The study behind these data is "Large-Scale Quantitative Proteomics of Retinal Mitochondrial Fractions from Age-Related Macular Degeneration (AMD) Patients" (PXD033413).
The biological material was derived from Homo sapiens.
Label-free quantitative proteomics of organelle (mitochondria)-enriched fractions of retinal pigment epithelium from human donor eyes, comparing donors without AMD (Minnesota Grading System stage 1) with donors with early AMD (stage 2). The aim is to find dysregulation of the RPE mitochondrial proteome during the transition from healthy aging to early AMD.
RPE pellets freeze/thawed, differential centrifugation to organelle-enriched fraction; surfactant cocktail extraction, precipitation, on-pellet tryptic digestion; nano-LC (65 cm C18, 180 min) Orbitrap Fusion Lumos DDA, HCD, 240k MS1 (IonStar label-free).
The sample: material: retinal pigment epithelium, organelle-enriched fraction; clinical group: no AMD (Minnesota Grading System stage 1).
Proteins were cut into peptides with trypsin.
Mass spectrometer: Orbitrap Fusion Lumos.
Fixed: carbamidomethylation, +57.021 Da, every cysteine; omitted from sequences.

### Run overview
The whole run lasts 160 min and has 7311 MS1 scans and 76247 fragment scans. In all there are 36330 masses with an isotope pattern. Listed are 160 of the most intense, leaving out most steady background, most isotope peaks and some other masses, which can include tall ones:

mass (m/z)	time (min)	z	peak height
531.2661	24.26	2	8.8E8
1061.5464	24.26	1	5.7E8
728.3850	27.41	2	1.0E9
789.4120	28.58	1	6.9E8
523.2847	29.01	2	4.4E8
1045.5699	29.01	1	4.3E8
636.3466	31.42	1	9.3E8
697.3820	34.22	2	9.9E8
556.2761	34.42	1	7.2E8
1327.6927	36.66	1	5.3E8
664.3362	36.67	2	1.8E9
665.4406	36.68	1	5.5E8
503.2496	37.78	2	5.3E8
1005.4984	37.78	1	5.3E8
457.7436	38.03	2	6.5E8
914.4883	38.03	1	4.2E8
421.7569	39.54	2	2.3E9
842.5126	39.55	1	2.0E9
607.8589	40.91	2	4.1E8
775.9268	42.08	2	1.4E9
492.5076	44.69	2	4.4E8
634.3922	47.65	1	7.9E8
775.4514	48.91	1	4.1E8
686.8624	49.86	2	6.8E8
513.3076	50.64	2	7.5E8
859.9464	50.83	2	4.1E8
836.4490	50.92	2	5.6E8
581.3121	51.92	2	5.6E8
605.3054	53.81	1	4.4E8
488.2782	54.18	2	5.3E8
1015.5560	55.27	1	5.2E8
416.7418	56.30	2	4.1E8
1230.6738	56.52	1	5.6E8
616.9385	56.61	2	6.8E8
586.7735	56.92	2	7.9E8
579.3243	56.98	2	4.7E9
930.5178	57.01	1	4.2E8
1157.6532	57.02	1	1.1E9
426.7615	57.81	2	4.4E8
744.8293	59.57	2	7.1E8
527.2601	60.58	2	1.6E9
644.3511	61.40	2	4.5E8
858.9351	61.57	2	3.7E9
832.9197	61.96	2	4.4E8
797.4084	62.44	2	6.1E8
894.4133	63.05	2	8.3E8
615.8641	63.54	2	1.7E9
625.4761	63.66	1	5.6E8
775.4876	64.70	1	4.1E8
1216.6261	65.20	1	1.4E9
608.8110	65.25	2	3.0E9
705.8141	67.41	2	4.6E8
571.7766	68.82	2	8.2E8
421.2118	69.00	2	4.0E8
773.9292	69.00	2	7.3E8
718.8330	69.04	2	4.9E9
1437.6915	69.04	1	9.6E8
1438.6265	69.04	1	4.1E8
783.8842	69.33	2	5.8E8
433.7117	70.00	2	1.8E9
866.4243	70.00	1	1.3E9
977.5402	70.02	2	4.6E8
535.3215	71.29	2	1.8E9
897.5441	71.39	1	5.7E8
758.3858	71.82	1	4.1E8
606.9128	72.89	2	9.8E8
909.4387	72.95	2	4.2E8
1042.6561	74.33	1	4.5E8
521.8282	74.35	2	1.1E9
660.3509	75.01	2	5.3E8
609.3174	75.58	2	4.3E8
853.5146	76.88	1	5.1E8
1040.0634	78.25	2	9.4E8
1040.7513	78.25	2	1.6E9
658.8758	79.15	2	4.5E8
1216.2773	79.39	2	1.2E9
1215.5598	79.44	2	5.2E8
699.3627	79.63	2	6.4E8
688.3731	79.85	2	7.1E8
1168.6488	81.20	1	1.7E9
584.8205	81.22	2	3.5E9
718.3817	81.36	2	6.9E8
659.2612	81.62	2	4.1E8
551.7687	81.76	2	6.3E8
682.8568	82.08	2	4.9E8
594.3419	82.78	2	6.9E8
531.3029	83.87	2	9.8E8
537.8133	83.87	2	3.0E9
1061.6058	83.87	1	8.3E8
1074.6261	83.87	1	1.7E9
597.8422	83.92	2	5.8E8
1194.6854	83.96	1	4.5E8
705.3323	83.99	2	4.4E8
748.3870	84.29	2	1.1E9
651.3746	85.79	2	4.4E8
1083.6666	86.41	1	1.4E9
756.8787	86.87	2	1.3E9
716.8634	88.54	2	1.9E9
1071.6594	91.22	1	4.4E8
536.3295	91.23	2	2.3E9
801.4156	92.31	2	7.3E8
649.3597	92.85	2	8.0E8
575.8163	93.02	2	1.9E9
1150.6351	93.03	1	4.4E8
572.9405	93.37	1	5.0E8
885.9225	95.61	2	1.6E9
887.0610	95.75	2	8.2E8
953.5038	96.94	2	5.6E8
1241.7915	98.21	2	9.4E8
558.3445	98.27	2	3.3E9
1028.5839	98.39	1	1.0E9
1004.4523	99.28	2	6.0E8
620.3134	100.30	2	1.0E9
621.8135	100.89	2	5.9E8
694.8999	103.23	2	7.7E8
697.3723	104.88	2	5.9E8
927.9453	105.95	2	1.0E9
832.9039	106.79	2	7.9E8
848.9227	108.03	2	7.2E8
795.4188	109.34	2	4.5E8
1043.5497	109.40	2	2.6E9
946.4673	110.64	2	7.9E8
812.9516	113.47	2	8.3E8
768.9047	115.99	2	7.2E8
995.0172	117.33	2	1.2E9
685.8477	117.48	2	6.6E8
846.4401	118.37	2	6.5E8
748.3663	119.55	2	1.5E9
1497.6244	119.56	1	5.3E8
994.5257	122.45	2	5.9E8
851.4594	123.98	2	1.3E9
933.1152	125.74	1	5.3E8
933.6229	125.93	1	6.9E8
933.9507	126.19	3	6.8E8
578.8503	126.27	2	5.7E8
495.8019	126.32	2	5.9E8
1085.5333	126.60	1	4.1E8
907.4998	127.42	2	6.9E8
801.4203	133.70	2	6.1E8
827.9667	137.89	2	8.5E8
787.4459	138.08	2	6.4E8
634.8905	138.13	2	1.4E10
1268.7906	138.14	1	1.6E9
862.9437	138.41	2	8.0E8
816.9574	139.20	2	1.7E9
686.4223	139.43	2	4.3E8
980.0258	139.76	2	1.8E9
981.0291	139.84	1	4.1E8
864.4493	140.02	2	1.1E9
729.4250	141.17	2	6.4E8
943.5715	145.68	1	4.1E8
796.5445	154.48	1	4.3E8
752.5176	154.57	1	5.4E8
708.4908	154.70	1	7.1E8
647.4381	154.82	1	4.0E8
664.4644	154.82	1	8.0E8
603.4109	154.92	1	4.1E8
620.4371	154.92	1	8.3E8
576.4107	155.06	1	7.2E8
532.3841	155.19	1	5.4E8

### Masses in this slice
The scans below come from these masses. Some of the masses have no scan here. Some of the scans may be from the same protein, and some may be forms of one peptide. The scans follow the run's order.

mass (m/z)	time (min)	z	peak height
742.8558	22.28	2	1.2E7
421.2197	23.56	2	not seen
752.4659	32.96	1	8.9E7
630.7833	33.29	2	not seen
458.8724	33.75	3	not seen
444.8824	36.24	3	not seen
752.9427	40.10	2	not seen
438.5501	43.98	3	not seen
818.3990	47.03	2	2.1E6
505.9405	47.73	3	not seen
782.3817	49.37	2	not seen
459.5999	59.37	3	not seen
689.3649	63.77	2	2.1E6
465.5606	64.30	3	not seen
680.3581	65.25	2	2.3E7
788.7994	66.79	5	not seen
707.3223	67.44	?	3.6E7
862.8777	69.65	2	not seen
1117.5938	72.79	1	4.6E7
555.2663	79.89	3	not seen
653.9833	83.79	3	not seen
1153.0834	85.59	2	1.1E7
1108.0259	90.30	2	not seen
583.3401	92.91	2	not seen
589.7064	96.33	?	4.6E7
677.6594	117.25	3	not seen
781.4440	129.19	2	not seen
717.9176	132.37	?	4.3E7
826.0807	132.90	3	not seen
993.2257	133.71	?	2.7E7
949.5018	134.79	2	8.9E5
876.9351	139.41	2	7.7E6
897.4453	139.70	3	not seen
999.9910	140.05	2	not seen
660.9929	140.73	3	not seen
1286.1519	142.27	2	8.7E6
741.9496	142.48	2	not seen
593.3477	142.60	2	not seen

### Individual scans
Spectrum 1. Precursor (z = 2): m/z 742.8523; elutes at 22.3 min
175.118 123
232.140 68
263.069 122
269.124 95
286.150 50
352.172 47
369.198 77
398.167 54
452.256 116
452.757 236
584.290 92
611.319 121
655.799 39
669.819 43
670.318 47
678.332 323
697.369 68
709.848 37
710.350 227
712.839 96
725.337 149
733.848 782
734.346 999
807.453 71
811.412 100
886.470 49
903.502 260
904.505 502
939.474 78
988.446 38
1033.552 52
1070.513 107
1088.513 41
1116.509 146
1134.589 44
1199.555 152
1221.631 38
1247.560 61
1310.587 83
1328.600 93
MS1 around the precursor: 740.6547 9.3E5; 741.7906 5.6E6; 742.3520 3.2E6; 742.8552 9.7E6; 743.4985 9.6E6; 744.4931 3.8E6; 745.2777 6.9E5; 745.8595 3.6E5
Marked peaks:
* 175.118 = y1 +R
* 232.140 = y2 +G
* 369.198 = y3 +H
* 584.290 = y5 +SQ
* 697.369 = y6 +L
* 811.412 = y7 +N
* 939.474 = y8 +Q
* 1070.513 = y9 +M
* 1199.555 = y10 +E
* 678.332 = y11 2+ +R
* 286.150 = b2 +ER
* 988.446 = b8
* 1116.509 = b9 +Q
* 1310.587 = b11 +HG
* 655.799 = b11 2+
* 352.172 = y3-NH3
* 669.819 = y11-NH3 2+
* 269.124 = b2-NH3
* 398.167 = b3-NH3
* 1088.513 = a9
* 733.848 = parent-H2O 2+
* 734.346 = parent-NH3 2+
* 670.318 = y11-NH3 2+ M+1
Interpretation: EREMQNLSQHGR
Chance of being right: 0.99
Protein: Secretory carrier-associated membrane protein 1 (SCAMP1, O15126)

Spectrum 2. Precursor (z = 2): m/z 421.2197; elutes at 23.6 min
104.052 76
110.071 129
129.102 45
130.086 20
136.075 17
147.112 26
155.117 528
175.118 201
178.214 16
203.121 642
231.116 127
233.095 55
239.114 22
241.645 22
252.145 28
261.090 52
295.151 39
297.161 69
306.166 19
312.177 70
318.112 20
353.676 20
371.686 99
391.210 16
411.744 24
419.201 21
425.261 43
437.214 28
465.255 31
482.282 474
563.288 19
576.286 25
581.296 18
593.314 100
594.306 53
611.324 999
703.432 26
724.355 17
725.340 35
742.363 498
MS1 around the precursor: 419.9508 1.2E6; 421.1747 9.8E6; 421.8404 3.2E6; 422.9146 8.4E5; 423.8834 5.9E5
Marked peaks:
* 175.118 = y1 +R
* 312.177 = y2 +H
* 425.261 = y3 +L
* 482.282 = y4 +G
* 241.645 = y4 2+
* 611.324 = y5 +E
* 306.166 = y5 2+
* 742.363 = y6 +M
* 371.686 = y6 2+
* 231.116 = b2 +VM
* 295.151 = y2-NH3
* 465.255 = y4-NH3
* 593.314 = y5-H2O
* 297.161 = y5-H2O 2+
* 724.355 = y6-H2O
* 725.340 = y6-NH3
* 203.121 = a2
* 233.095 = internal ME-CO
* 261.090 = internal ME
* 318.112 = internal MEG
* 437.214 = internal EGLH
* 104.052 = M immonium
* 110.071 = H immonium
Interpretation: VMEGLHR
Chance of being right: 0.99
Protein: UDP-glucose:glycoprotein glucosyltransferase 1 (UGGT1, Q9NYU2)

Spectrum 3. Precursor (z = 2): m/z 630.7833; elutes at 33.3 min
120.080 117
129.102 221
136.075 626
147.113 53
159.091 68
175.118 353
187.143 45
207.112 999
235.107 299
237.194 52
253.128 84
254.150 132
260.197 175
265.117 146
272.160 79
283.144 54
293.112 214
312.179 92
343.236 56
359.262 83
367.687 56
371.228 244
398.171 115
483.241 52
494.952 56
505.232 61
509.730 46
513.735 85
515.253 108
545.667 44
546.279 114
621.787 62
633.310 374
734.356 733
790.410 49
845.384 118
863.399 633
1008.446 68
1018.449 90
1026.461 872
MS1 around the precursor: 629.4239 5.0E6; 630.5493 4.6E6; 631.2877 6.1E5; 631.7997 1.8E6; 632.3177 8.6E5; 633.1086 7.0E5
Marked peaks:
* 175.118 = y1 +R
* 312.179 = y2 +H
* 546.279 = y4 +SF
* 633.310 = y5 +S
* 734.356 = y6 +T
* 863.399 = y7 +E
* 1026.461 = y8 +Y
* 513.735 = y8 2+
* 235.107 = b2 +SF
* 398.171 = b3 +Y
* 845.384 = y7-H2O
* 1008.446 = y8-H2O
* 207.112 = a2
* 265.117 = internal YE-CO
* 293.112 = internal YE
* 120.080 = F immonium
* 136.075 = Y immonium
Interpretation: SFYETSSFHR
Chance of being right: 0.99
Protein: Lecithin retinol acyltransferase (LRAT, O95237)

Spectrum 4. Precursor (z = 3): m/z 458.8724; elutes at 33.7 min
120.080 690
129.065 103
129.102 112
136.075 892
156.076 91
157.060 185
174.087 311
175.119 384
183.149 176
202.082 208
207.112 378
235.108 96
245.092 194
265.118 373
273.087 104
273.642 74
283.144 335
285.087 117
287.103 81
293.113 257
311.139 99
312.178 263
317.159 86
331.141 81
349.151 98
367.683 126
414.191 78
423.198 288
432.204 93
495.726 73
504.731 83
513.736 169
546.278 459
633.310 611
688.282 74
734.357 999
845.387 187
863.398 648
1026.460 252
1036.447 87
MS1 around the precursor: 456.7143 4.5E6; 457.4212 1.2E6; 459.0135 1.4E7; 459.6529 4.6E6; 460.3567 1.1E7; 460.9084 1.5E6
Relative to scan 3, the neutral mass is about 114.04 Da heavier. Shared peaks include scan 3's y1, y2, y4, y5, y6, y7, y8 and y8 2+. Moved by the same mass: scan 3's b2 to 349.151 (b3 here).
Marked peaks:
* 175.119 = y1 +R
* 312.178 = y2 +H
* 546.278 = y4 +SF
* 273.642 = y4 2+
* 633.310 = y5 +S
* 317.159 = y5 2+
* 734.357 = y6 +T
* 367.683 = y6 2+
* 863.398 = y7 +E
* 432.204 = y7 2+
* 1026.460 = y8 +Y
* 513.736 = y8 2+
* 202.082 = b2 +NS
* 349.151 = b3 +F
* 845.387 = y7-H2O
* 423.198 = y7-H2O 2+
* 504.731 = y8-H2O 2+
* 331.141 = b3-H2O
* 174.087 = a2
* 207.112 = internal SF-CO
* 235.108 = internal SF
* 265.118 = internal YE-CO
* 283.144 = internal FY-CO
* 293.113 = internal YE
* 311.139 = internal FY
* 120.080 = F immonium
* 136.075 = Y immonium
Interpretation: NSFYETSSFHR
Chance of being right: 0.99
Protein: Lecithin retinol acyltransferase (LRAT, O95237)

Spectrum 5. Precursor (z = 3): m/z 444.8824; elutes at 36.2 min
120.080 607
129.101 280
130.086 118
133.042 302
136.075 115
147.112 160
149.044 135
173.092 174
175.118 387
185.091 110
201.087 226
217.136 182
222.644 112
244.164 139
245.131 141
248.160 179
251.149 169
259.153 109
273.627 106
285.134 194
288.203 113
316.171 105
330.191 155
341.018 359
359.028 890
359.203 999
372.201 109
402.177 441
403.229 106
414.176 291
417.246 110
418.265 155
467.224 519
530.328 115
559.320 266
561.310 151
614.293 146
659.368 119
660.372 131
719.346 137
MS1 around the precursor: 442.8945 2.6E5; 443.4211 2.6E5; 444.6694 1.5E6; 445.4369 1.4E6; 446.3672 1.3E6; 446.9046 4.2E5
Marked peaks:
* 175.118 = y1 +R
* 359.203 = y3 +PS
* 559.320 = y5 +SI
* 719.346 = y6 +C
* 467.224 = b4
* 614.293 = b5 +F
* 120.080 = F immonium
* 133.042 = C(cam) immonium
Interpretation: HTEVFCSIPSR
Chance of being right: 0.99
Protein: Beta,beta-carotene 15,15'-dioxygenase (BCO1, Q9HAY6)

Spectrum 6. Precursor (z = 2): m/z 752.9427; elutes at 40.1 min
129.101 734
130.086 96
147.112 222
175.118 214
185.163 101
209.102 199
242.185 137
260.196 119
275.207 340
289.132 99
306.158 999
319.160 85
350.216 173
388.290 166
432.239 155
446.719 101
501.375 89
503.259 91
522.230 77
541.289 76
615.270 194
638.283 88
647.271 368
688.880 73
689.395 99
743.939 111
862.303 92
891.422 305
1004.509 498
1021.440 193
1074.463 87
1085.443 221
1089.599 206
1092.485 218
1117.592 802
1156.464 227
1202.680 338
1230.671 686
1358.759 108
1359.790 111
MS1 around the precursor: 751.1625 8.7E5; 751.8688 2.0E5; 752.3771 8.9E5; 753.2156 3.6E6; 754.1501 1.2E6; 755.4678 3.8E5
Marked peaks:
* 147.112 = y1 +K
* 275.207 = y2 +K
* 388.290 = y3 +L
* 501.375 = y4 +L
* 522.230 = b4
* 891.422 = b7 +QQL
* 1004.509 = b8 +L
* 1117.592 = b9 +L
* 1230.671 = b10 +L
* 1358.759 = b11 +K
* 129.101 = y1-H2O
* 130.086 = y1-NH3
* 1089.599 = a9
* 1202.680 = a10
* 743.939 = parent-H2O 2+
Interpretation: SYRDQQLLLLKK
Chance of being right: 0.99
Protein: Acyl-CoA:lysophosphatidylglycerol acyltransferase 1 (LPGAT1, Q92604)
Likely also present: IVHAFDM[Oxidation]EDLGDK (2+, m/z 753.35): y3 319.160, b3 350.216, y4 432.239, y9 1085.443

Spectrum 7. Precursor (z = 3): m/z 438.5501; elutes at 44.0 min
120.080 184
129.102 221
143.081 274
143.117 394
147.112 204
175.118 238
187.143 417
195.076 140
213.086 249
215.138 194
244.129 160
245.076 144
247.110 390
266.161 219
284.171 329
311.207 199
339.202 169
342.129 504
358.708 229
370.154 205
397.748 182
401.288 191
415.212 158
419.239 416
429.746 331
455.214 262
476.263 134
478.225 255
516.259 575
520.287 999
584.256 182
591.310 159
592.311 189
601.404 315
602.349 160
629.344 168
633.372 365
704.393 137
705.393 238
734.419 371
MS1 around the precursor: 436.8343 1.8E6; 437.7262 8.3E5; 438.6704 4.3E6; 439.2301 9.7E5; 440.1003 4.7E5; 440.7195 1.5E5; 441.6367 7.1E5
Marked peaks:
* 147.112 = y1 +K
* 284.171 = y2 +H
* 415.212 = y3 +M
* 516.259 = y4 +T
* 629.344 = y5 +I
* 213.086 = b2 +PD
* 342.129 = b3 +E
* 455.214 = b4 +L
* 584.256 = b5 +E
* 129.102 = y1-H2O
* 266.161 = y2-H2O
* 195.076 = b2-H2O
* 370.154 = internal TMH
Interpretation: PDELETITMHK
Chance of being right: 0.99
Protein: UDP-glucose:glycoprotein glucosyltransferase 1 (UGGT1, Q9NYU2)

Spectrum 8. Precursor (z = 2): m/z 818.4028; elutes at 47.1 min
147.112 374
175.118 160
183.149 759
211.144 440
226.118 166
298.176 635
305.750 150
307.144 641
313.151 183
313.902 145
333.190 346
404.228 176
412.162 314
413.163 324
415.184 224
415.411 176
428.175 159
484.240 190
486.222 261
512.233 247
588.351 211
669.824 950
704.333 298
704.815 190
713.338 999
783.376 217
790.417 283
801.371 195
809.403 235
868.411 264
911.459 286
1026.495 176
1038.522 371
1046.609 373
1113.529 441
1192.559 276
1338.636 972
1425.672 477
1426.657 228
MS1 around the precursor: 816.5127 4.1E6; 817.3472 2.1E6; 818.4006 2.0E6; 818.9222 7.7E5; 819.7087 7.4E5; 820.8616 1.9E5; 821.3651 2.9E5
Marked peaks:
* 147.112 = y1 +K
* 783.376 = y6
* 911.459 = y7 +K
* 1026.495 = y8 +D
* 1113.529 = y9 +S
* 1338.636 = y11 +PQ
* 669.824 = y11 2+
* 1425.672 = y12 +S
* 713.338 = y12 2+
* 211.144 = b2 +PI
* 298.176 = b3 +S
* 704.333 = y12-H2O 2+
* 183.149 = a2
* 809.403 = parent-H2O 2+
* 226.118 = internal PQ
* 313.151 = internal SPQ
* 428.175 = internal PQSD
Interpretation: PISPQSDKFCETVK
Chance of being right: 0.99
Protein: Lecithin retinol acyltransferase (LRAT, O95237)

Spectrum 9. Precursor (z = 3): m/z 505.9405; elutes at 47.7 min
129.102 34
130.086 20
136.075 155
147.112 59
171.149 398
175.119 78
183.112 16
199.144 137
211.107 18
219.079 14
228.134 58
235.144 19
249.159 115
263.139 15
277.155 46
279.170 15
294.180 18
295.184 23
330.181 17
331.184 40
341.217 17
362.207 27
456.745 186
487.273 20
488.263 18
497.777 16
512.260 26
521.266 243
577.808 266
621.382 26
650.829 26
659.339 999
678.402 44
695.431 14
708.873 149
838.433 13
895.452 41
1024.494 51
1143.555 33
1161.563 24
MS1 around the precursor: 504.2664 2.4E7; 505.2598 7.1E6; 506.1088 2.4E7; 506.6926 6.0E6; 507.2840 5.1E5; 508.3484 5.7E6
Marked peaks:
* 175.119 = y1 +R
* 695.431 = y6
* 456.745 = y8 2+ +GC
* 521.266 = y9 2+ +E
* 577.808 = y10 2+ +L
* 659.339 = y11 2+ +Y
* 708.873 = y12 2+ +V
* 199.144 = b2 +VV
* 362.207 = b3 +Y
* 621.382 = y5-NH3
* 678.402 = y6-NH3
* 838.433 = y7-NH3
* 895.452 = y8-NH3
* 1024.494 = y9-NH3
* 512.260 = y9-H2O 2+
* 650.829 = y11-NH3 2+
* 171.149 = a2
* 235.144 = internal VY-CO
* 249.159 = internal YL-CO
* 263.139 = internal VY
* 277.155 = internal YL
* 136.075 = Y immonium
Interpretation: VVYLEGCGPPLRR
Chance of being right: 0.99
Protein: Tetraspanin-10 (TSPAN10, Q9H1Z9)

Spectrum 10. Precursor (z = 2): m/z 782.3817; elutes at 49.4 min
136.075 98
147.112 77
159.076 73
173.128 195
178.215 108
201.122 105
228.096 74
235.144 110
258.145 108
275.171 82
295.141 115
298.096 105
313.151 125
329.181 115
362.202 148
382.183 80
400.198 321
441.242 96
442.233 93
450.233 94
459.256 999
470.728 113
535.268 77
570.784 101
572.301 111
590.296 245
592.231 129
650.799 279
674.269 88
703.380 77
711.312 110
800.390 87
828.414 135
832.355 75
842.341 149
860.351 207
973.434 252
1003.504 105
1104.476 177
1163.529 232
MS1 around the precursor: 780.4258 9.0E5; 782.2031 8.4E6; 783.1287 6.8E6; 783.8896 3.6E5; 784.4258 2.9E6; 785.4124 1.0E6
Marked peaks:
* 201.122 = b2 +TV
* 329.181 = b3 +Q
* 572.301 = b6 +TAA
* 828.414 = b9 +ANA
* 173.128 = a2
Interpretation: TVQTAAANAASTAASSAA
Chance of being right: 0.60
Protein: Secretory carrier-associated membrane protein 1 (SCAMP1, O15126), if the peptide is right

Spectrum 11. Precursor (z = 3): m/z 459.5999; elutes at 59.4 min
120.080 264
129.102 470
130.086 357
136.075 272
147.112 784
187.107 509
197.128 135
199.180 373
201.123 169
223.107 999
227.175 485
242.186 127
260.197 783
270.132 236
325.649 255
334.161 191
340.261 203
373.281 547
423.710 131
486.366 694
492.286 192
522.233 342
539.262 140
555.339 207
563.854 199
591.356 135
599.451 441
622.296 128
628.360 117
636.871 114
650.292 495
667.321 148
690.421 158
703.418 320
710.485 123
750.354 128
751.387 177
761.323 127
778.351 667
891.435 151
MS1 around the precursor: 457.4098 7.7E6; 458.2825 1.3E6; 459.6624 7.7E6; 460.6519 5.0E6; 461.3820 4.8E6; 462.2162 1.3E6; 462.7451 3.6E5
Against scan 6, the neutral mass is about 128.09 Da lighter. Shared peaks include scan 6's b4, b7 and y1. Moved by the same mass: scan 6's y3 to 260.197 (y2 here), y4 to 373.281 (y3 here).
Marked peaks:
* 147.112 = y1 +K
* 260.197 = y2 +L
* 373.281 = y3 +L
* 486.366 = y4 +L
* 599.451 = y5 +L
* 563.854 = y9 2+
* 522.233 = b4
* 650.292 = b5 +Q
* 325.649 = b5 2+
* 778.351 = b6 +Q
* 891.435 = b7 +L
* 129.102 = y1-H2O
* 130.086 = y1-NH3
* 242.186 = y2-H2O
* 710.485 = y6-NH3
* 555.339 = y9-NH3 2+
* 636.871 = y10-NH3 2+
* 761.323 = b6-NH3
* 223.107 = a2
* 622.296 = a5
* 750.354 = a6
* 199.180 = internal LL-CO
* 227.175 = internal LL
* 340.261 = internal LLL
* 136.075 = Y immonium
Interpretation: SYRDQQLLLLK
Chance of being right: 0.99
Protein: Acyl-CoA:lysophosphatidylglycerol acyltransferase 1 (LPGAT1, Q92604)

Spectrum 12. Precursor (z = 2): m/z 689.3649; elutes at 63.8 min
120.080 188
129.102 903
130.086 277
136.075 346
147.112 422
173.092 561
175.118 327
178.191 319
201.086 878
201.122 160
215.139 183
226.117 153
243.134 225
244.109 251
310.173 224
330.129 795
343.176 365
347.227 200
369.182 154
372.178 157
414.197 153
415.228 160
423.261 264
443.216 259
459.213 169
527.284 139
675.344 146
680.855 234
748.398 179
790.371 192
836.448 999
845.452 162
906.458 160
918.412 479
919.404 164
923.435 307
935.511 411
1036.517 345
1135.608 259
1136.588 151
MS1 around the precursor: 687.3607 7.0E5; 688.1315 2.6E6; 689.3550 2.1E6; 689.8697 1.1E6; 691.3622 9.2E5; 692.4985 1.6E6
Marked peaks:
* 147.112 = y1 +K
* 310.173 = y2 +Y
* 423.261 = y3 +L
* 836.448 = y7
* 935.511 = y8 +V
* 201.086 = b2 +AE
* 330.129 = b3 +E
* 443.216 = b4 +L
* 129.102 = y1-H2O
* 130.086 = y1-NH3
* 173.092 = a2
* 680.855 = parent-NH3 2+
* 215.139 = internal EL-CO
* 243.134 = internal EL
* 372.178 = internal EEL
* 414.197 = internal VGQE
* 136.075 = Y immonium
Interpretation: AEELVGQEVLYK
Chance of being right: 0.99
Protein: Phospholipase A and acyltransferase 3 (PLAAT3, P53816)

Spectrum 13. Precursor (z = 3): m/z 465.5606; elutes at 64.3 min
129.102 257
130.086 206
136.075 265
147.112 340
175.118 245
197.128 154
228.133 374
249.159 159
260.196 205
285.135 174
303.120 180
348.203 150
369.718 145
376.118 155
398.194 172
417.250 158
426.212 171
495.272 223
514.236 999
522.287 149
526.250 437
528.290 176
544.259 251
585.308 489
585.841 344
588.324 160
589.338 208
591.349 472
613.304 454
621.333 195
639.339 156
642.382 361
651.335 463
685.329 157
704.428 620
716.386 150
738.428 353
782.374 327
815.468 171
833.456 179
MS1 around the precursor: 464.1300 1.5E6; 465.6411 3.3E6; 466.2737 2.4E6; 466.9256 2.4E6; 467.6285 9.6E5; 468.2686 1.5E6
Marked peaks:
* 147.112 = y1 +K
* 260.196 = y2 +L
* 522.287 = y4 +DF
* 651.335 = y5 +E
* 782.374 = y6 +M
* 514.236 = b4
* 613.304 = b5 +V
* 129.102 = y1-H2O
* 130.086 = y1-NH3
* 585.308 = a5
* 376.118 = internal MED
Interpretation: NRENVMEDFLK
Chance of being right: 0.99
Protein: 6-phosphofructo-2-kinase/fructose-2,6-bisphosphatase 2 (PFKFB2, O60825)

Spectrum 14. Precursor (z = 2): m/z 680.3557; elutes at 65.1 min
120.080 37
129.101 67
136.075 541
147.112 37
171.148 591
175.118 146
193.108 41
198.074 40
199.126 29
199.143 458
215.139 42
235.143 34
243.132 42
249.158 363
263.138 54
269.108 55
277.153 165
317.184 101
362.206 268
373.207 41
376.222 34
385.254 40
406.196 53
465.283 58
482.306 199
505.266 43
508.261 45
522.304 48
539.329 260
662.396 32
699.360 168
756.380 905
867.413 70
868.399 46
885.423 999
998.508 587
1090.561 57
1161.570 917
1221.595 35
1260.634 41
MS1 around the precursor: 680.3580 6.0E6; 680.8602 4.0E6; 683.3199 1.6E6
Relative to scan 9, the neutral mass is about 156.10 Da lighter. The peaks in common include scan 9's b2, b3 and y1. Moved by the same mass: that scan's y6 to 539.329 (y5 here).
Marked peaks:
* 175.118 = y1 +R
* 385.254 = y3 +PL
* 482.306 = y4 +P
* 539.329 = y5 +G
* 699.360 = y6 +C
* 756.380 = y7 +G
* 885.423 = y8 +E
* 998.508 = y9 +L
* 1161.570 = y10 +Y
* 1260.634 = y11 +V
* 199.143 = b2 +VV
* 362.206 = b3 +Y
* 465.283 = y4-NH3
* 522.304 = y5-NH3
* 867.413 = y8-H2O
* 868.399 = y8-NH3
* 171.148 = a2
* 215.139 = internal LE-CO
* 235.143 = internal VY-CO
* 243.132 = internal LE
* 249.158 = internal YL-CO
* 263.138 = internal VY
* 277.153 = internal YL
* 376.222 = internal VYL
* 406.196 = internal YLE
* 505.266 = internal VYLE
* 136.075 = Y immonium
Interpretation: VVYLEGCGPPLR
Chance of being right: 0.99
Protein: Tetraspanin-10 (TSPAN10, Q9H1Z9)

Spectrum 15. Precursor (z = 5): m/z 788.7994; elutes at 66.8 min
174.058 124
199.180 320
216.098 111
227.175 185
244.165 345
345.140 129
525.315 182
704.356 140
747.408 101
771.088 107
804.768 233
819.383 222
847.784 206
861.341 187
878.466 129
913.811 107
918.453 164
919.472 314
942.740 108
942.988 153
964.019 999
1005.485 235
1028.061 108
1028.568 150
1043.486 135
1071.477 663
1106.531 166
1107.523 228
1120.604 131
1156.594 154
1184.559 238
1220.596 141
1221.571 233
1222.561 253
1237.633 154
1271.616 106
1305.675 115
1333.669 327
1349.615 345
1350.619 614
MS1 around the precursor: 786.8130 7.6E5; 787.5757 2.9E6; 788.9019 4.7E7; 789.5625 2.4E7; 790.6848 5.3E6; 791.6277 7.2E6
Marked peaks:
* 525.315 = y5
* 1237.633 = y12
* 964.019 = y18 2+
* 1028.061 = y19 2+ +K
* 1120.604 = y21 2+ +GQ
* 747.408 = y21 3+
* 771.088 = y22 3+ +A
* 804.768 = y23 3+ +T
* 847.784 = y24 3+ +E
* 919.472 = y26 3+ +SQ
* 174.058 = b1 +[Acetyl]-M
* 861.341 = b7
* 1071.477 = b9 +PL
* 1184.559 = b10 +L
* 1220.596 = y12-NH3
* 1043.486 = a9
* 216.098 = internal SQ
* 345.140 = internal SQE
* 1028.568 = y19 2+ M+1
Interpretation: [Acetyl]-MEEGERSPLLSQETAGQKPLSVHRPPTSGCLGPVPR
Chance of being right: 0.90
Protein: Tetraspanin-10 (TSPAN10, Q9H1Z9)
Likely also present: ILGADTSVDLEETGR (2+, m/z 788.39): b2 227.175, y6 704.356, y7 819.383, y8 918.453, y9 1005.485, y10 1106.531, y13 1349.615

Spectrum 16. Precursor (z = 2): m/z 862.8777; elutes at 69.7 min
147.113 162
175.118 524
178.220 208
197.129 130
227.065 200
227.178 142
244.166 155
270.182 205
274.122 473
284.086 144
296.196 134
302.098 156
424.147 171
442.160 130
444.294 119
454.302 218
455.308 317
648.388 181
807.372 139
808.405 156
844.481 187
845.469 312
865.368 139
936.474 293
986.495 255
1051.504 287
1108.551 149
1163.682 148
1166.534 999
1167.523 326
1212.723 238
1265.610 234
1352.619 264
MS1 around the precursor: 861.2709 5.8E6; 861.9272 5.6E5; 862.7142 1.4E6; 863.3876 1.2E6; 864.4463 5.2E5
Marked peaks:
* 175.118 = y1 +R
* 444.294 = y4 +GVL
* 648.388 = y6 +GF
* 808.405 = y7 +C
* 936.474 = y8 +Q
* 1051.504 = y9 +D
* 1166.534 = y10 +N[Deamidated]
* 1265.610 = y11 +V
* 1352.619 = y12 +S
* 302.098 = b3 +EDG
* 227.065 = b2-H2O
* 284.086 = b3-H2O
* 442.160 = b5-H2O
* 270.182 = internal GVL
Interpretation: EDGASVN[Deamidated]DQCGFGVLR
Chance of being right: 0.99
Protein: Tetraspanin-10 (TSPAN10, Q9H1Z9)

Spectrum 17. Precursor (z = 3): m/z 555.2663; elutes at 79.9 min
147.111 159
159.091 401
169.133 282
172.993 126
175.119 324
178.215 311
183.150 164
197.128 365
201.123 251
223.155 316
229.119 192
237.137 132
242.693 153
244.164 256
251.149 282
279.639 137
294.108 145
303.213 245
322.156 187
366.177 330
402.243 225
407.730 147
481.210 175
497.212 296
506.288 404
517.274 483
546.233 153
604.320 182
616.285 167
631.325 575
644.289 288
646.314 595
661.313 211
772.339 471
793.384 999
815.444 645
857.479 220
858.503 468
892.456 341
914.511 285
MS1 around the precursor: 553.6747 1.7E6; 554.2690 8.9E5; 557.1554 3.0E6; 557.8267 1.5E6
Marked peaks:
* 175.119 = y1 +R
* 402.243 = y3 +VQ
* 517.274 = y4 +D
* 646.314 = y5 +E
* 793.384 = y6 +F
* 892.456 = y7 +V
* 237.137 = b2 +VH
* 366.177 = b3 +E
* 497.212 = b4 +M
* 644.289 = b5 +F
* 772.339 = b6 +Q
Interpretation: VHEMFQVFEDVQR
Chance of being right: 0.99
Protein: ATP-binding cassette sub-family D member 1 (ABCD1, P33897)

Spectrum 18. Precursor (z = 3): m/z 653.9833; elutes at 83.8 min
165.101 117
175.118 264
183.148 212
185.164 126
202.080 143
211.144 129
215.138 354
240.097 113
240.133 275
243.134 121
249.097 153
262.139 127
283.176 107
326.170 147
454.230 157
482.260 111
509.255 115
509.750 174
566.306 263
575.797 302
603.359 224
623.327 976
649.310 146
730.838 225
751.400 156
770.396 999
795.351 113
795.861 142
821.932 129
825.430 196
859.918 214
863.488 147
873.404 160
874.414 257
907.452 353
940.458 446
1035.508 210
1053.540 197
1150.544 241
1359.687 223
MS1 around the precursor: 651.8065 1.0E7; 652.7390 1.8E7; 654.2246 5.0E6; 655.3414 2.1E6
Marked peaks:
* 175.118 = y1 +R
* 566.306 = y4 +PFF
* 623.327 = y5 +G
* 770.396 = y6 +F
* 907.452 = y7 +H
* 454.230 = y7 2+
* 1035.508 = y8 +Q
* 1150.544 = y9 +D
* 649.310 = y10 2+ +F
* 730.838 = y11 2+ +Y
* 795.351 = y12 2+ +E
* 243.134 = b2 +LE
* 509.750 = y8-NH3 2+
* 482.260 = b4-H2O
* 215.138 = a2
Interpretation: LEKEYFDQHFGPFFR
Chance of being right: 0.99
Protein: NPC intracellular cholesterol transporter 1 (NPC1, O15118)

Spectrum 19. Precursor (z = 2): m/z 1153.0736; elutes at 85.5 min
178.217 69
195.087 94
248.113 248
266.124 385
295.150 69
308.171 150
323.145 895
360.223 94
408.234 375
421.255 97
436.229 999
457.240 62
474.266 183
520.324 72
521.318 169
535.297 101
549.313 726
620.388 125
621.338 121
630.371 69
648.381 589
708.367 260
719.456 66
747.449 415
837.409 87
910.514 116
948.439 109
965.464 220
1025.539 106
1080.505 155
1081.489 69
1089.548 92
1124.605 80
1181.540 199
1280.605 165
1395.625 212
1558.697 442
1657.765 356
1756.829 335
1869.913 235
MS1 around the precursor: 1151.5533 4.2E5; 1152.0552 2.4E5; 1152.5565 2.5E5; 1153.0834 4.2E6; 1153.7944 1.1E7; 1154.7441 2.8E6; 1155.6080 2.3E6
Marked peaks:
* 360.223 = y3 +NVK
* 474.266 = y4 +N
* 621.338 = y5 +F
* 708.367 = y6 +S
* 837.409 = y7 +E
* 965.464 = y8 +Q
* 1181.540 = y10 +TD
* 1280.605 = y11 +V
* 1395.625 = y12 +D
* 1558.697 = y13 +Y
* 1657.765 = y14 +V
* 1756.829 = y15 +V
* 1869.913 = y16 +I
* 266.124 = b3 +GAH
* 323.145 = b4 +G
* 436.229 = b5 +I
* 549.313 = b6 +I
* 648.381 = b7 +V
* 747.449 = b8 +V
* 910.514 = b9 +Y
* 1025.539 = b10 +D
* 1124.605 = b11 +V
* 457.240 = y4-NH3
* 948.439 = y8-NH3
* 248.113 = b3-H2O
* 630.371 = b7-H2O
* 295.150 = a4
* 408.234 = a5
* 521.318 = a6
* 620.388 = a7
* 719.456 = a8
* 195.087 = internal HG
* 308.171 = internal HGI
* 421.255 = internal HGII
Interpretation: GAHGIIVVYDVTDQESFNNVK
Chance of being right: 0.99
Protein: Ras-related protein Rab-1A (RAB1A, P62820)

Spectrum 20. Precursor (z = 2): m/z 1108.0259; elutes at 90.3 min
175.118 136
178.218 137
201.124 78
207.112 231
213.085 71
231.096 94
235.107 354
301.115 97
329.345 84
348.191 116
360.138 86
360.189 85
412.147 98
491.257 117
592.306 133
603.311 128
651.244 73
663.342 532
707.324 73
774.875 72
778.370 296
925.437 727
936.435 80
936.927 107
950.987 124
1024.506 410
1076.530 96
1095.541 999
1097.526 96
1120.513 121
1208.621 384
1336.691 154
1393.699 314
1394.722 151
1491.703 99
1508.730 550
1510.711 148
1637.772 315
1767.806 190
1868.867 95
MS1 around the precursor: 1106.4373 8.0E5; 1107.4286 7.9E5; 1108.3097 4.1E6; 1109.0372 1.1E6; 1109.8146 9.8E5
Marked peaks:
* 175.118 = y1 +R
* 491.257 = y4 +NTT
* 592.306 = y5 +T
* 663.342 = y6 +A
* 778.370 = y7 +D
* 925.437 = y8 +F
* 1024.506 = y9 +V
* 1095.541 = y10 +A
* 1208.621 = y11 +I
* 1336.691 = y12 +Q
* 1393.699 = y13 +G
* 1508.730 = y14 +N[Deamidated]
* 1637.772 = y15 +E
* 235.107 = b2 +AY
* 348.191 = b3 +L
* 707.324 = b6 +TEE
* 1120.513 = b10
* 360.189 = y3-NH3
* 1491.703 = y14-NH3
* 207.112 = a2
* 213.085 = internal TE-H2O
* 231.096 = internal TE
* 301.115 = internal N[Deamidated]GQ
* 360.138 = internal TEE
Interpretation: AYLTEEN[Deamidated]GQIAVFDATNTTR
Chance of being right: 0.99
Protein: 6-phosphofructo-2-kinase/fructose-2,6-bisphosphatase 2 (PFKFB2, O60825)

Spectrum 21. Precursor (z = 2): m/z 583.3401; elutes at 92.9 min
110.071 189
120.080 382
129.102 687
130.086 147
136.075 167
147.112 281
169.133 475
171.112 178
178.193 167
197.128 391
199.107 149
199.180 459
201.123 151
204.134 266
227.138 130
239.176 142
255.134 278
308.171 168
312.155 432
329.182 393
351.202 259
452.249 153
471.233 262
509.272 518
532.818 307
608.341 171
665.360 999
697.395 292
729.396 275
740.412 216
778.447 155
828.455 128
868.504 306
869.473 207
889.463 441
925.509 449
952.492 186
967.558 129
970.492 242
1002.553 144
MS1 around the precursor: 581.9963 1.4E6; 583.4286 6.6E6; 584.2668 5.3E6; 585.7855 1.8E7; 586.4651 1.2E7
Marked peaks:
* 147.112 = y1 +K
* 740.412 = y5
* 868.504 = y6 +K
* 532.818 = y8 2+ +PV
* 199.107 = b2 +TP
* 129.102 = y1-H2O
* 130.086 = y1-NH3
* 889.463 = b7-NH3
* 1002.553 = b8-NH3
* 171.112 = a2
* 120.080 = F immonium
Interpretation: TPVKFWFLK
Chance of being right: 0.99
Protein: UDP-glucose:glycoprotein glucosyltransferase 1 (UGGT1, Q9NYU2)
Likely also present: IGHYILGDTLGVGTFGK (3+, m/z 583.32): y2 204.134, b3 308.171, y3 351.202, y4 452.249, b4 471.233, y5 509.272, y6 608.341, y7 665.360, y8 778.447, b9 970.492

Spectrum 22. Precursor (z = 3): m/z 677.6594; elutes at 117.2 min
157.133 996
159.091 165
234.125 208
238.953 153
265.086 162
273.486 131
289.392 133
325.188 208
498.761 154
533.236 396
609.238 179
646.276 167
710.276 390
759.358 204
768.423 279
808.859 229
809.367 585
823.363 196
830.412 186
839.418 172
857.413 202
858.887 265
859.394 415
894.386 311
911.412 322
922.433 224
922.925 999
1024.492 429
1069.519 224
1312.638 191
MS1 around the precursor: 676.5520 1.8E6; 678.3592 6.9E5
Marked peaks:
* 609.238 = y5
* 710.276 = y6 +T
* 823.363 = y7 +L
* 894.386 = y8 +A
* 911.412 = b8
* 1024.492 = b9 +L
* 646.276 = y6-CH4SO
* 759.358 = y7-CH4SO
* 922.433 = y16-NH3 2+
Interpretation: VAHM[Oxidation]MPDILLALTDDM[Oxidation]GR
Chance of being right: 0.45
Also possible: VAHMM[Oxidation]PDILLALTDDM[Oxidation]GR (prob. 0.45)
Protein: Lecithin retinol acyltransferase (LRAT, O95237)

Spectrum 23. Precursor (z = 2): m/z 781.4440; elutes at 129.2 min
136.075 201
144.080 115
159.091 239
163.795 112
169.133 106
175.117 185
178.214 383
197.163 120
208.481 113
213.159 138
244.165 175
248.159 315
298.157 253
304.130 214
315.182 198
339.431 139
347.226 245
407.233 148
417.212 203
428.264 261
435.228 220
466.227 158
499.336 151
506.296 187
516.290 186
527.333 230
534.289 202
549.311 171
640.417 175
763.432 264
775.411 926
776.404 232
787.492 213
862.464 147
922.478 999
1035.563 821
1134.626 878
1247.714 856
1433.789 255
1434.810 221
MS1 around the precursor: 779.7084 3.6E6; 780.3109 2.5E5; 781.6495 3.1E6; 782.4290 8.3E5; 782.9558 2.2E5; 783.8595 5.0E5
Marked peaks:
* 175.117 = y1 +R
* 549.311 = y5
* 775.411 = y7 +PE
* 922.478 = y8 +F
* 1035.563 = y9 +L
* 1134.626 = y10 +V
* 1247.714 = y11 +I
* 1433.789 = y12 +W
* 315.182 = b2 +KW
* 428.264 = b3 +I
* 527.333 = b4 +V
* 640.417 = b5 +L
* 787.492 = b6 +F
* 298.157 = b2-NH3
* 499.336 = a4
* 213.159 = internal IV
* 159.091 = W immonium
Interpretation: KWIVLFPEGGFLR
Chance of being right: 0.99
Protein: Acyl-CoA:lysophosphatidylglycerol acyltransferase 1 (LPGAT1, Q92604)

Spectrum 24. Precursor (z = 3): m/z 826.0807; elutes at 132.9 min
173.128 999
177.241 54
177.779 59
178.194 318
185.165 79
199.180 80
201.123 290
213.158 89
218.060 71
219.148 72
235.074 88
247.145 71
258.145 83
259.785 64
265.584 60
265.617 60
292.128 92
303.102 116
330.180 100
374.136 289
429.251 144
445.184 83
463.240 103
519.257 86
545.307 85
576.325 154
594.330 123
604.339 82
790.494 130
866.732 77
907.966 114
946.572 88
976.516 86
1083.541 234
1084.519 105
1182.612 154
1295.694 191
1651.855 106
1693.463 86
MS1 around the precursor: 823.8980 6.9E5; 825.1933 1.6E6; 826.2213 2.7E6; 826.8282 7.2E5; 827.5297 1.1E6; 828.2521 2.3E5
Marked peaks:
* 1083.541 = y9
* 1182.612 = y10 +V
* 1295.694 = y11 +L
* 201.123 = b2 +TV
* 258.145 = y2-NH3
* 173.128 = a2
* 292.128 = internal AYG
Interpretation: TVEDFAYGANILVNHLDESLQK
Chance of being right: 0.90
Protein: Lecithin retinol acyltransferase (LRAT, O95237)

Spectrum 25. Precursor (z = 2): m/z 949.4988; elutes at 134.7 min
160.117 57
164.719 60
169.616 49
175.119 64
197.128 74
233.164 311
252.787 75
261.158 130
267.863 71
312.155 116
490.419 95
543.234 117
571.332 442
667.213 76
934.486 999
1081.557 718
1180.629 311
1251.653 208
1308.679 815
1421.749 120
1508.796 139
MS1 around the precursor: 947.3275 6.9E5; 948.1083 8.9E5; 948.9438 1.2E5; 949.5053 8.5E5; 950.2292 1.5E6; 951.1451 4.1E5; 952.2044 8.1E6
Marked peaks:
* 175.119 = y1 +R
* 571.332 = y4 +PWL
* 934.486 = y7 +PHE
* 1081.557 = y8 +F
* 1180.629 = y9 +V
* 1251.653 = y10 +A
* 1308.679 = y11 +G
* 1421.749 = y12 +L
* 1508.796 = y13 +S
* 261.158 = b2 +FL
* 233.164 = a2
Interpretation: FLESLGAVFPHEPWLR
Chance of being right: 0.99
Protein: Isoform 2 of Phosphatidylinositol N-acetylglucosaminyltransferase subunit Q (PIGQ, Q9BRB3-2) (or a close relative)

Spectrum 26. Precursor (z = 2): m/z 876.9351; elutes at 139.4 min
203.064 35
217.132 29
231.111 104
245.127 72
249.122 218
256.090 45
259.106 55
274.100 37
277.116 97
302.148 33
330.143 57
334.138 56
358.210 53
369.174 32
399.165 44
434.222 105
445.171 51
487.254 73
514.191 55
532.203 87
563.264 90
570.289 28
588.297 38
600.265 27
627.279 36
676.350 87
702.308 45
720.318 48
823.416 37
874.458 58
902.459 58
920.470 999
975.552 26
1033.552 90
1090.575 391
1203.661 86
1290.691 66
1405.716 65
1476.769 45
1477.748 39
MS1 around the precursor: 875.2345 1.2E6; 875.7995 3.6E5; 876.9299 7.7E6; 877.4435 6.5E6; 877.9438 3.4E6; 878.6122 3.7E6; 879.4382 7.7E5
Marked peaks:
* 434.222 = y4
* 563.264 = y5 +E
* 676.350 = y6 +L
* 823.416 = y7 +F
* 920.470 = y8 +P
* 1033.552 = y9 +I
* 1090.575 = y10 +G
* 1203.661 = y11 +L
* 1290.691 = y12 +S
* 1405.716 = y13 +D
* 277.116 = b2 +EF
* 720.318 = b7
* 902.459 = y8-H2O
* 259.106 = b2-H2O
* 330.143 = b3-H2O
* 445.171 = b4-H2O
* 532.203 = b5-H2O
* 702.308 = b7-H2O
* 249.122 = a2
* 203.064 = internal DS
* 217.132 = internal PF-CO
* 245.127 = internal PF
* 256.090 = internal ADS-H2O
* 274.100 = internal ADS
* 334.138 = internal FAD
* 358.210 = internal IPF
* 487.254 = internal PFLE
* 588.297 = internal PFLET
Interpretation: EFADSLGIPFLETS[Formyl]AK
Chance of being right: 0.65
Also possible: EFADSLGIPFLET[Formyl]SAK (prob. 0.25)
Protein: Ras-related protein Rab-1A (RAB1A, P62820) (or a close relative)

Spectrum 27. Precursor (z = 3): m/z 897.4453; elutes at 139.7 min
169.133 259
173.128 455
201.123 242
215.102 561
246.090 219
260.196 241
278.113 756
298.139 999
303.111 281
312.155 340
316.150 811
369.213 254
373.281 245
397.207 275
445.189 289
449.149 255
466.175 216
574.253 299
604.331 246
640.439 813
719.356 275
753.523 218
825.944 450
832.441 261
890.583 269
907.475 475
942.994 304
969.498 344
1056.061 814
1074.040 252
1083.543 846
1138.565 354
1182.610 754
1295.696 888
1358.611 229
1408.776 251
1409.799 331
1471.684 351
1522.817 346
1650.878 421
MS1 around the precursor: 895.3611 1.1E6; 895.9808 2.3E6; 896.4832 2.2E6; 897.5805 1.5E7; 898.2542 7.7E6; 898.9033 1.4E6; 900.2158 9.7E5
Compared with scan 24, this peptide measures about 214.09 Da heavier. Shared peaks include scan 24's y9, y10 and y11.
Marked peaks:
* 604.331 = y5
* 719.356 = y6 +D
* 832.441 = y7 +L
* 969.498 = y8 +H
* 1083.543 = y9 +N
* 1182.610 = y10 +V
* 1295.696 = y11 +L
* 1408.776 = y12 +I
* 1522.817 = y13 +N
* 1650.878 = y15 +GA
* 825.944 = y15 2+
* 907.475 = y16 2+ +Y
* 942.994 = y17 2+ +A
* 1074.040 = y19 2+ +DF
* 1138.565 = y20 2+ +E
* 215.102 = b2 +VD
* 316.150 = b3 +T
* 298.139 = b3-H2O
* 397.207 = b4-H2O
* 173.128 = internal TV-CO
* 201.123 = internal TV
Interpretation: VDTVEDFAYGANILVNHLDESLQK
Chance of being right: 0.98
Protein: Lecithin retinol acyltransferase (LRAT, O95237)
Likely also present: YNMGLPVDFDQYNELHLPAVILK (3+, m/z 897.12): y2 260.196, b2 278.113, y3 373.281, b4 466.175, y6 640.439, y7 753.523, y8 890.583

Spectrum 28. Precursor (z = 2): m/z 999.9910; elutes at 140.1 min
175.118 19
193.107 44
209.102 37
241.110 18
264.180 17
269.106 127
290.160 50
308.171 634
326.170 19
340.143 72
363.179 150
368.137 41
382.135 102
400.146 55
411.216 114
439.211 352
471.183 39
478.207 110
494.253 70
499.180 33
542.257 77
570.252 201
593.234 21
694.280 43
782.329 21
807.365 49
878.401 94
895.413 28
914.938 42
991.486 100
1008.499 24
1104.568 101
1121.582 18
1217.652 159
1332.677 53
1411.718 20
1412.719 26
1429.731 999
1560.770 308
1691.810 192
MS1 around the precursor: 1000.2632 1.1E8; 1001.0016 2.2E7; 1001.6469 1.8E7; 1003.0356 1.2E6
Marked peaks:
* 175.118 = y1 +R
* 363.179 = y3 +MG
* 478.207 = y4 +D
* 593.234 = y5 +D
* 694.280 = y6 +T
* 807.365 = y7 +L
* 878.401 = y8 +A
* 991.486 = y9 +L
* 1104.568 = y10 +L
* 1217.652 = y11 +I
* 1332.677 = y12 +D
* 1429.731 = y13 +P
* 1560.770 = y14 +M
* 1691.810 = y15 +M
* 914.938 = y16 2+ +H
* 308.171 = b3 +VAH
* 439.211 = b4 +M
* 570.252 = b5 +M
* 782.329 = b7 +PD
* 895.413 = b8 +I
* 1008.499 = b9 +L
* 1121.582 = b10 +L
* 1411.718 = y13-H2O
* 290.160 = b3-H2O
* 411.216 = a4
* 542.257 = a5
* 209.102 = internal AH
* 241.110 = internal HM-CO
* 269.106 = internal HM
* 326.170 = internal PDI
* 340.143 = internal AHM
* 400.146 = internal HMM
* 471.183 = internal AHMM
* 1412.719 = y13-H2O M+1
Interpretation: VAHMMPDILLALTDDMGR
Chance of being right: 0.99
Protein: Lecithin retinol acyltransferase (LRAT, O95237)

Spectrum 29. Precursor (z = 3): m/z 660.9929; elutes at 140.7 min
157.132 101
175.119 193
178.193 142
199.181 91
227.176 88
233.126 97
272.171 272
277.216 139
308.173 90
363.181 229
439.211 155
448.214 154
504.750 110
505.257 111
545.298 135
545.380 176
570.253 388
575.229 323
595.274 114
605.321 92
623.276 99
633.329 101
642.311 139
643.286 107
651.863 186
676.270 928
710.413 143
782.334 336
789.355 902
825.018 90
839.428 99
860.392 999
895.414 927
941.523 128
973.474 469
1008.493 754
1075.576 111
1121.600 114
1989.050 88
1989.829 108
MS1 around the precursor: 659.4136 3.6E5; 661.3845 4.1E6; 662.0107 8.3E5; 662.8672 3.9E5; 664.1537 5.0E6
Marked peaks:
* 175.119 = y1 +R
* 363.181 = y3 +MG
* 575.229 = y5 +DD[Dehydrated]
* 676.270 = y6 +T
* 789.355 = y7 +L
* 860.392 = y8 +A
* 973.474 = y9 +L
* 308.173 = b3 +VAH
* 439.211 = b4 +M
* 570.253 = b5 +M
* 782.334 = b7 +PD
* 895.414 = b8 +I
* 448.214 = b8 2+
* 1008.493 = b9 +L
* 504.750 = b9 2+
* 1121.600 = b10 +L
* 199.181 = internal IL-CO
* 227.176 = internal IL
* 505.257 = b9 2+ M+1
Interpretation: VAHMMPDILLALTDD[Dehydrated]MGR
Chance of being right: 0.45
Also possible: VAHMMPDILLALTD[Dehydrated]DMGR (prob. 0.45)
Protein: Lecithin retinol acyltransferase (LRAT, O95237)

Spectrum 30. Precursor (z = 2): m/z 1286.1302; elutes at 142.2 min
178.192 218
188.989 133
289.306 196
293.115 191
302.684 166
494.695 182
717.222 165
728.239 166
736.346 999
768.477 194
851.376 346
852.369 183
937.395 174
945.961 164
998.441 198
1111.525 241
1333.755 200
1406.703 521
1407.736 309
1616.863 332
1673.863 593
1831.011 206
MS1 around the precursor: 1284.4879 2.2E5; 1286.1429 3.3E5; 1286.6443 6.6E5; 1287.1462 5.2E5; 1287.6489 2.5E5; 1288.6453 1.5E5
Marked peaks:
* 736.346 = y6
* 851.376 = y7 +N[Deamidated]
* 998.441 = y8 +F
* 1111.525 = y9 +L
* 1406.703 = y12 +PVV
* 1616.863 = y14 +PL
* 1673.863 = y15 +G
* 937.395 = b9-H2O
* 293.115 = internal YE
Interpretation: GYYEQTGVGPLPVVLFN[Deamidated]GMPFER
Chance of being right: 0.90
Protein: UDP-glucose:glycoprotein glucosyltransferase 1 (UGGT1, Q9NYU2)

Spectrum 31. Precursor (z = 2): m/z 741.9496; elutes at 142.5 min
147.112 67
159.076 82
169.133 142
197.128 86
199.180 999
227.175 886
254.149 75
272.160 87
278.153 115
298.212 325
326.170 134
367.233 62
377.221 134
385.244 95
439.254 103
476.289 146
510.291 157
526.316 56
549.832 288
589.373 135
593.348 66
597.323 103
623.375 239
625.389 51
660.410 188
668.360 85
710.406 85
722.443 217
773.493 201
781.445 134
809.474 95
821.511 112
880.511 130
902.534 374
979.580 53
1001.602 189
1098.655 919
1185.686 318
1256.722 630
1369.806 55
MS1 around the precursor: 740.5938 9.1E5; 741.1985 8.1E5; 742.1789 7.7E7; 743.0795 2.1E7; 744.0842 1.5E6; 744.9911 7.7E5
Marked peaks:
* 147.112 = y1 +K
* 278.153 = y2 +M
* 377.221 = y3 +V
* 476.289 = y4 +V
* 589.373 = y5 +L
* 660.410 = y6 +A
* 773.493 = y7 +L
* 902.534 = y8 +E
* 1001.602 = y9 +V
* 1098.655 = y10 +P
* 549.832 = y10 2+
* 1185.686 = y11 +S
* 593.348 = y11 2+
* 1256.722 = y12 +A
* 1369.806 = y13 +L
* 227.175 = b2 +IL
* 298.212 = b3 +A
* 385.244 = b4 +S
* 710.406 = b7 +PVE
* 367.233 = b4-H2O
* 199.180 = a2
* 159.076 = internal AS
* 169.133 = internal PV-CO
* 197.128 = internal PV
* 254.149 = internal LAS-H2O
* 272.160 = internal LAS
* 326.170 = internal PVE
* 439.254 = internal PVEL
* 510.291 = internal PVELA
* 623.375 = internal PVELAL
Interpretation: ILASPVELALVVMK
Chance of being right: 0.99
Protein: UDP-glucose:glycoprotein glucosyltransferase 1 (UGGT1, Q9NYU2)

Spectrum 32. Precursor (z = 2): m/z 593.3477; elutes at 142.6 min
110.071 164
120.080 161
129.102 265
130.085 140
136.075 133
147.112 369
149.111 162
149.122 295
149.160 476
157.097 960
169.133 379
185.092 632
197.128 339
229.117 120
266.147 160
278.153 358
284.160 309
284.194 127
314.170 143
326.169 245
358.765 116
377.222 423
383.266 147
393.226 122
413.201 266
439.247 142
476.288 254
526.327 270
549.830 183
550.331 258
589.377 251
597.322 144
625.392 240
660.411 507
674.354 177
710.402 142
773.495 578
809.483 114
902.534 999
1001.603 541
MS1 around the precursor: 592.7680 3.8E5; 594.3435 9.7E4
Against scan 31, the neutral mass is about 297.20 Da lighter. Shared peaks include that scan's y3, y4, y5, y6, y7, y8, y9 and y10 2+. Shifted by that mass: that scan's b7 to 413.201 (b4 here).
Marked peaks:
* 147.112 = y1 +K
* 278.153 = y2 +M
* 377.222 = y3 +V
* 476.288 = y4 +V
* 589.377 = y5 +L
* 660.411 = y6 +A
* 773.495 = y7 +L
* 902.534 = y8 +E
* 1001.603 = y9 +V
* 549.830 = y10 2+ +P
* 185.092 = b2 +SP
* 284.160 = b3 +V
* 413.201 = b4 +E
* 597.322 = b6 +LA
* 710.402 = b7 +L
* 809.483 = b8 +V
* 129.102 = y1-H2O
* 130.085 = y1-NH3
* 266.147 = b3-H2O
* 157.097 = a2
* 169.133 = internal PV-CO
* 197.128 = internal PV
* 229.117 = internal VE
* 284.194 = internal ALV
* 314.170 = internal ELA
* 326.169 = internal PVE
* 383.266 = internal ALVV
Interpretation: SPVELALVVMK
Chance of being right: 0.99
Protein: UDP-glucose:glycoprotein glucosyltransferase 1 (UGGT1, Q9NYU2)

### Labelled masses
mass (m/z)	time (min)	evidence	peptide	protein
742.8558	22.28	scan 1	EREMQNLSQHGR	SCAMP1
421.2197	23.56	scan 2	VMEGLHR	UGGT1
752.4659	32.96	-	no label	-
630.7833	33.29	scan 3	SFYETSSFHR	LRAT
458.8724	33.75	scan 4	NSFYETSSFHR	LRAT
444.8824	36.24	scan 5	HTEVFCSIPSR	BCO1
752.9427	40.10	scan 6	SYRDQQLLLLKK	LPGAT1
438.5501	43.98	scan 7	PDELETITMHK	UGGT1
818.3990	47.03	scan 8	PISPQSDKFCETVK	LRAT
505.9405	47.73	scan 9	VVYLEGCGPPLRR	TSPAN10
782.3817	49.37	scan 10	TVQTAAANAASTAASSAA (uncertain)	SCAMP1, if the peptide is right
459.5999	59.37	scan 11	SYRDQQLLLLK	LPGAT1
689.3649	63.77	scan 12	AEELVGQEVLYK	PLAAT3
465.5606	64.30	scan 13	NRENVMEDFLK	PFKFB2
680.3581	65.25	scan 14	VVYLEGCGPPLR	TSPAN10
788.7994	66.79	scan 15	[Acetyl]-MEEGERSPLLSQETAGQKPLSVHRPPTSGCLGPVPR	TSPAN10
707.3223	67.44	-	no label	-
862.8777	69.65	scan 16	EDGASVN[Deamidated]DQCGFGVLR	TSPAN10
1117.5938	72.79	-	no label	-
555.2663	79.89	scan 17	VHEMFQVFEDVQR	ABCD1
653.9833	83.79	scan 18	LEKEYFDQHFGPFFR	NPC1
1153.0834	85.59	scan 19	GAHGIIVVYDVTDQESFNNVK	RAB1A
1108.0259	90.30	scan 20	AYLTEEN[Deamidated]GQIAVFDATNTTR	PFKFB2
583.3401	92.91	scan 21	TPVKFWFLK	UGGT1
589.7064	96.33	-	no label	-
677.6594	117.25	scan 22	VAHM[Oxidation]MPDILLALTDDM[Oxidation]GR (site uncertain)	LRAT
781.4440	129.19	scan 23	KWIVLFPEGGFLR	LPGAT1
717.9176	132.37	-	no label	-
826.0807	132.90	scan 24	TVEDFAYGANILVNHLDESLQK	LRAT
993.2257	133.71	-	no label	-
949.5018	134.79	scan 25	FLESLGAVFPHEPWLR	PIGQ (or a close relative)
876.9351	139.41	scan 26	EFADSLGIPFLETS[Formyl]AK (site uncertain)	RAB1A (or a close relative)
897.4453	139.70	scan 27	VDTVEDFAYGANILVNHLDESLQK	LRAT
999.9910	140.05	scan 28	VAHMMPDILLALTDDMGR	LRAT
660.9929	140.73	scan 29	VAHMMPDILLALTDD[Dehydrated]MGR (site uncertain)	LRAT
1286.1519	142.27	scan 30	GYYEQTGVGPLPVVLFN[Deamidated]GMPFER	UGGT1
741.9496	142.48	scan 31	ILASPVELALVVMK	UGGT1
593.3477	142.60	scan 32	SPVELALVVMK	UGGT1

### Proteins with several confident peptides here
- Scans 2, 7, 21, 30, 31 and 32: 6 peptides of UDP-glucose:glycoprotein glucosyltransferase 1 (UGGT1, Q9NYU2). These scans cover residues 334-347, 420-426, 621-643, 648-658 and 1284-1292 of its 1555 residues.
- Scans 3, 4, 8, 22, 24, 27, 28 and 29: 6 peptides of Lecithin retinol acyltransferase (LRAT, O95237). These scans cover residues 37-47, 70-87, 110-133 and 173-186 of its 230 residues.
- Scans 6, 11 and 23: 3 peptides of Acyl-CoA:lysophosphatidylglycerol acyltransferase 1 (LPGAT1, Q92604). These scans cover residues 154-165 and 177-189 of its 370 residues.
- Scans 9, 14, 15 and 16: 4 peptides of Tetraspanin-10 (TSPAN10, Q9H1Z9). These scans cover residues 1-36, 249-264 and 273-285 of its 355 residues.
- Scans 13 and 20: 2 peptides of 6-phosphofructo-2-kinase/fructose-2,6-bisphosphatase 2 (PFKFB2, O60825). These scans cover residues 115-134 and 182-192 of its 505 residues.
- Scans 19 and 26: 2 peptides of Ras-related protein Rab-1A (RAB1A, P62820). These scans cover residues 83-103 and 141-156 of its 205 residues. 1 of the peptides could also come from a close relative.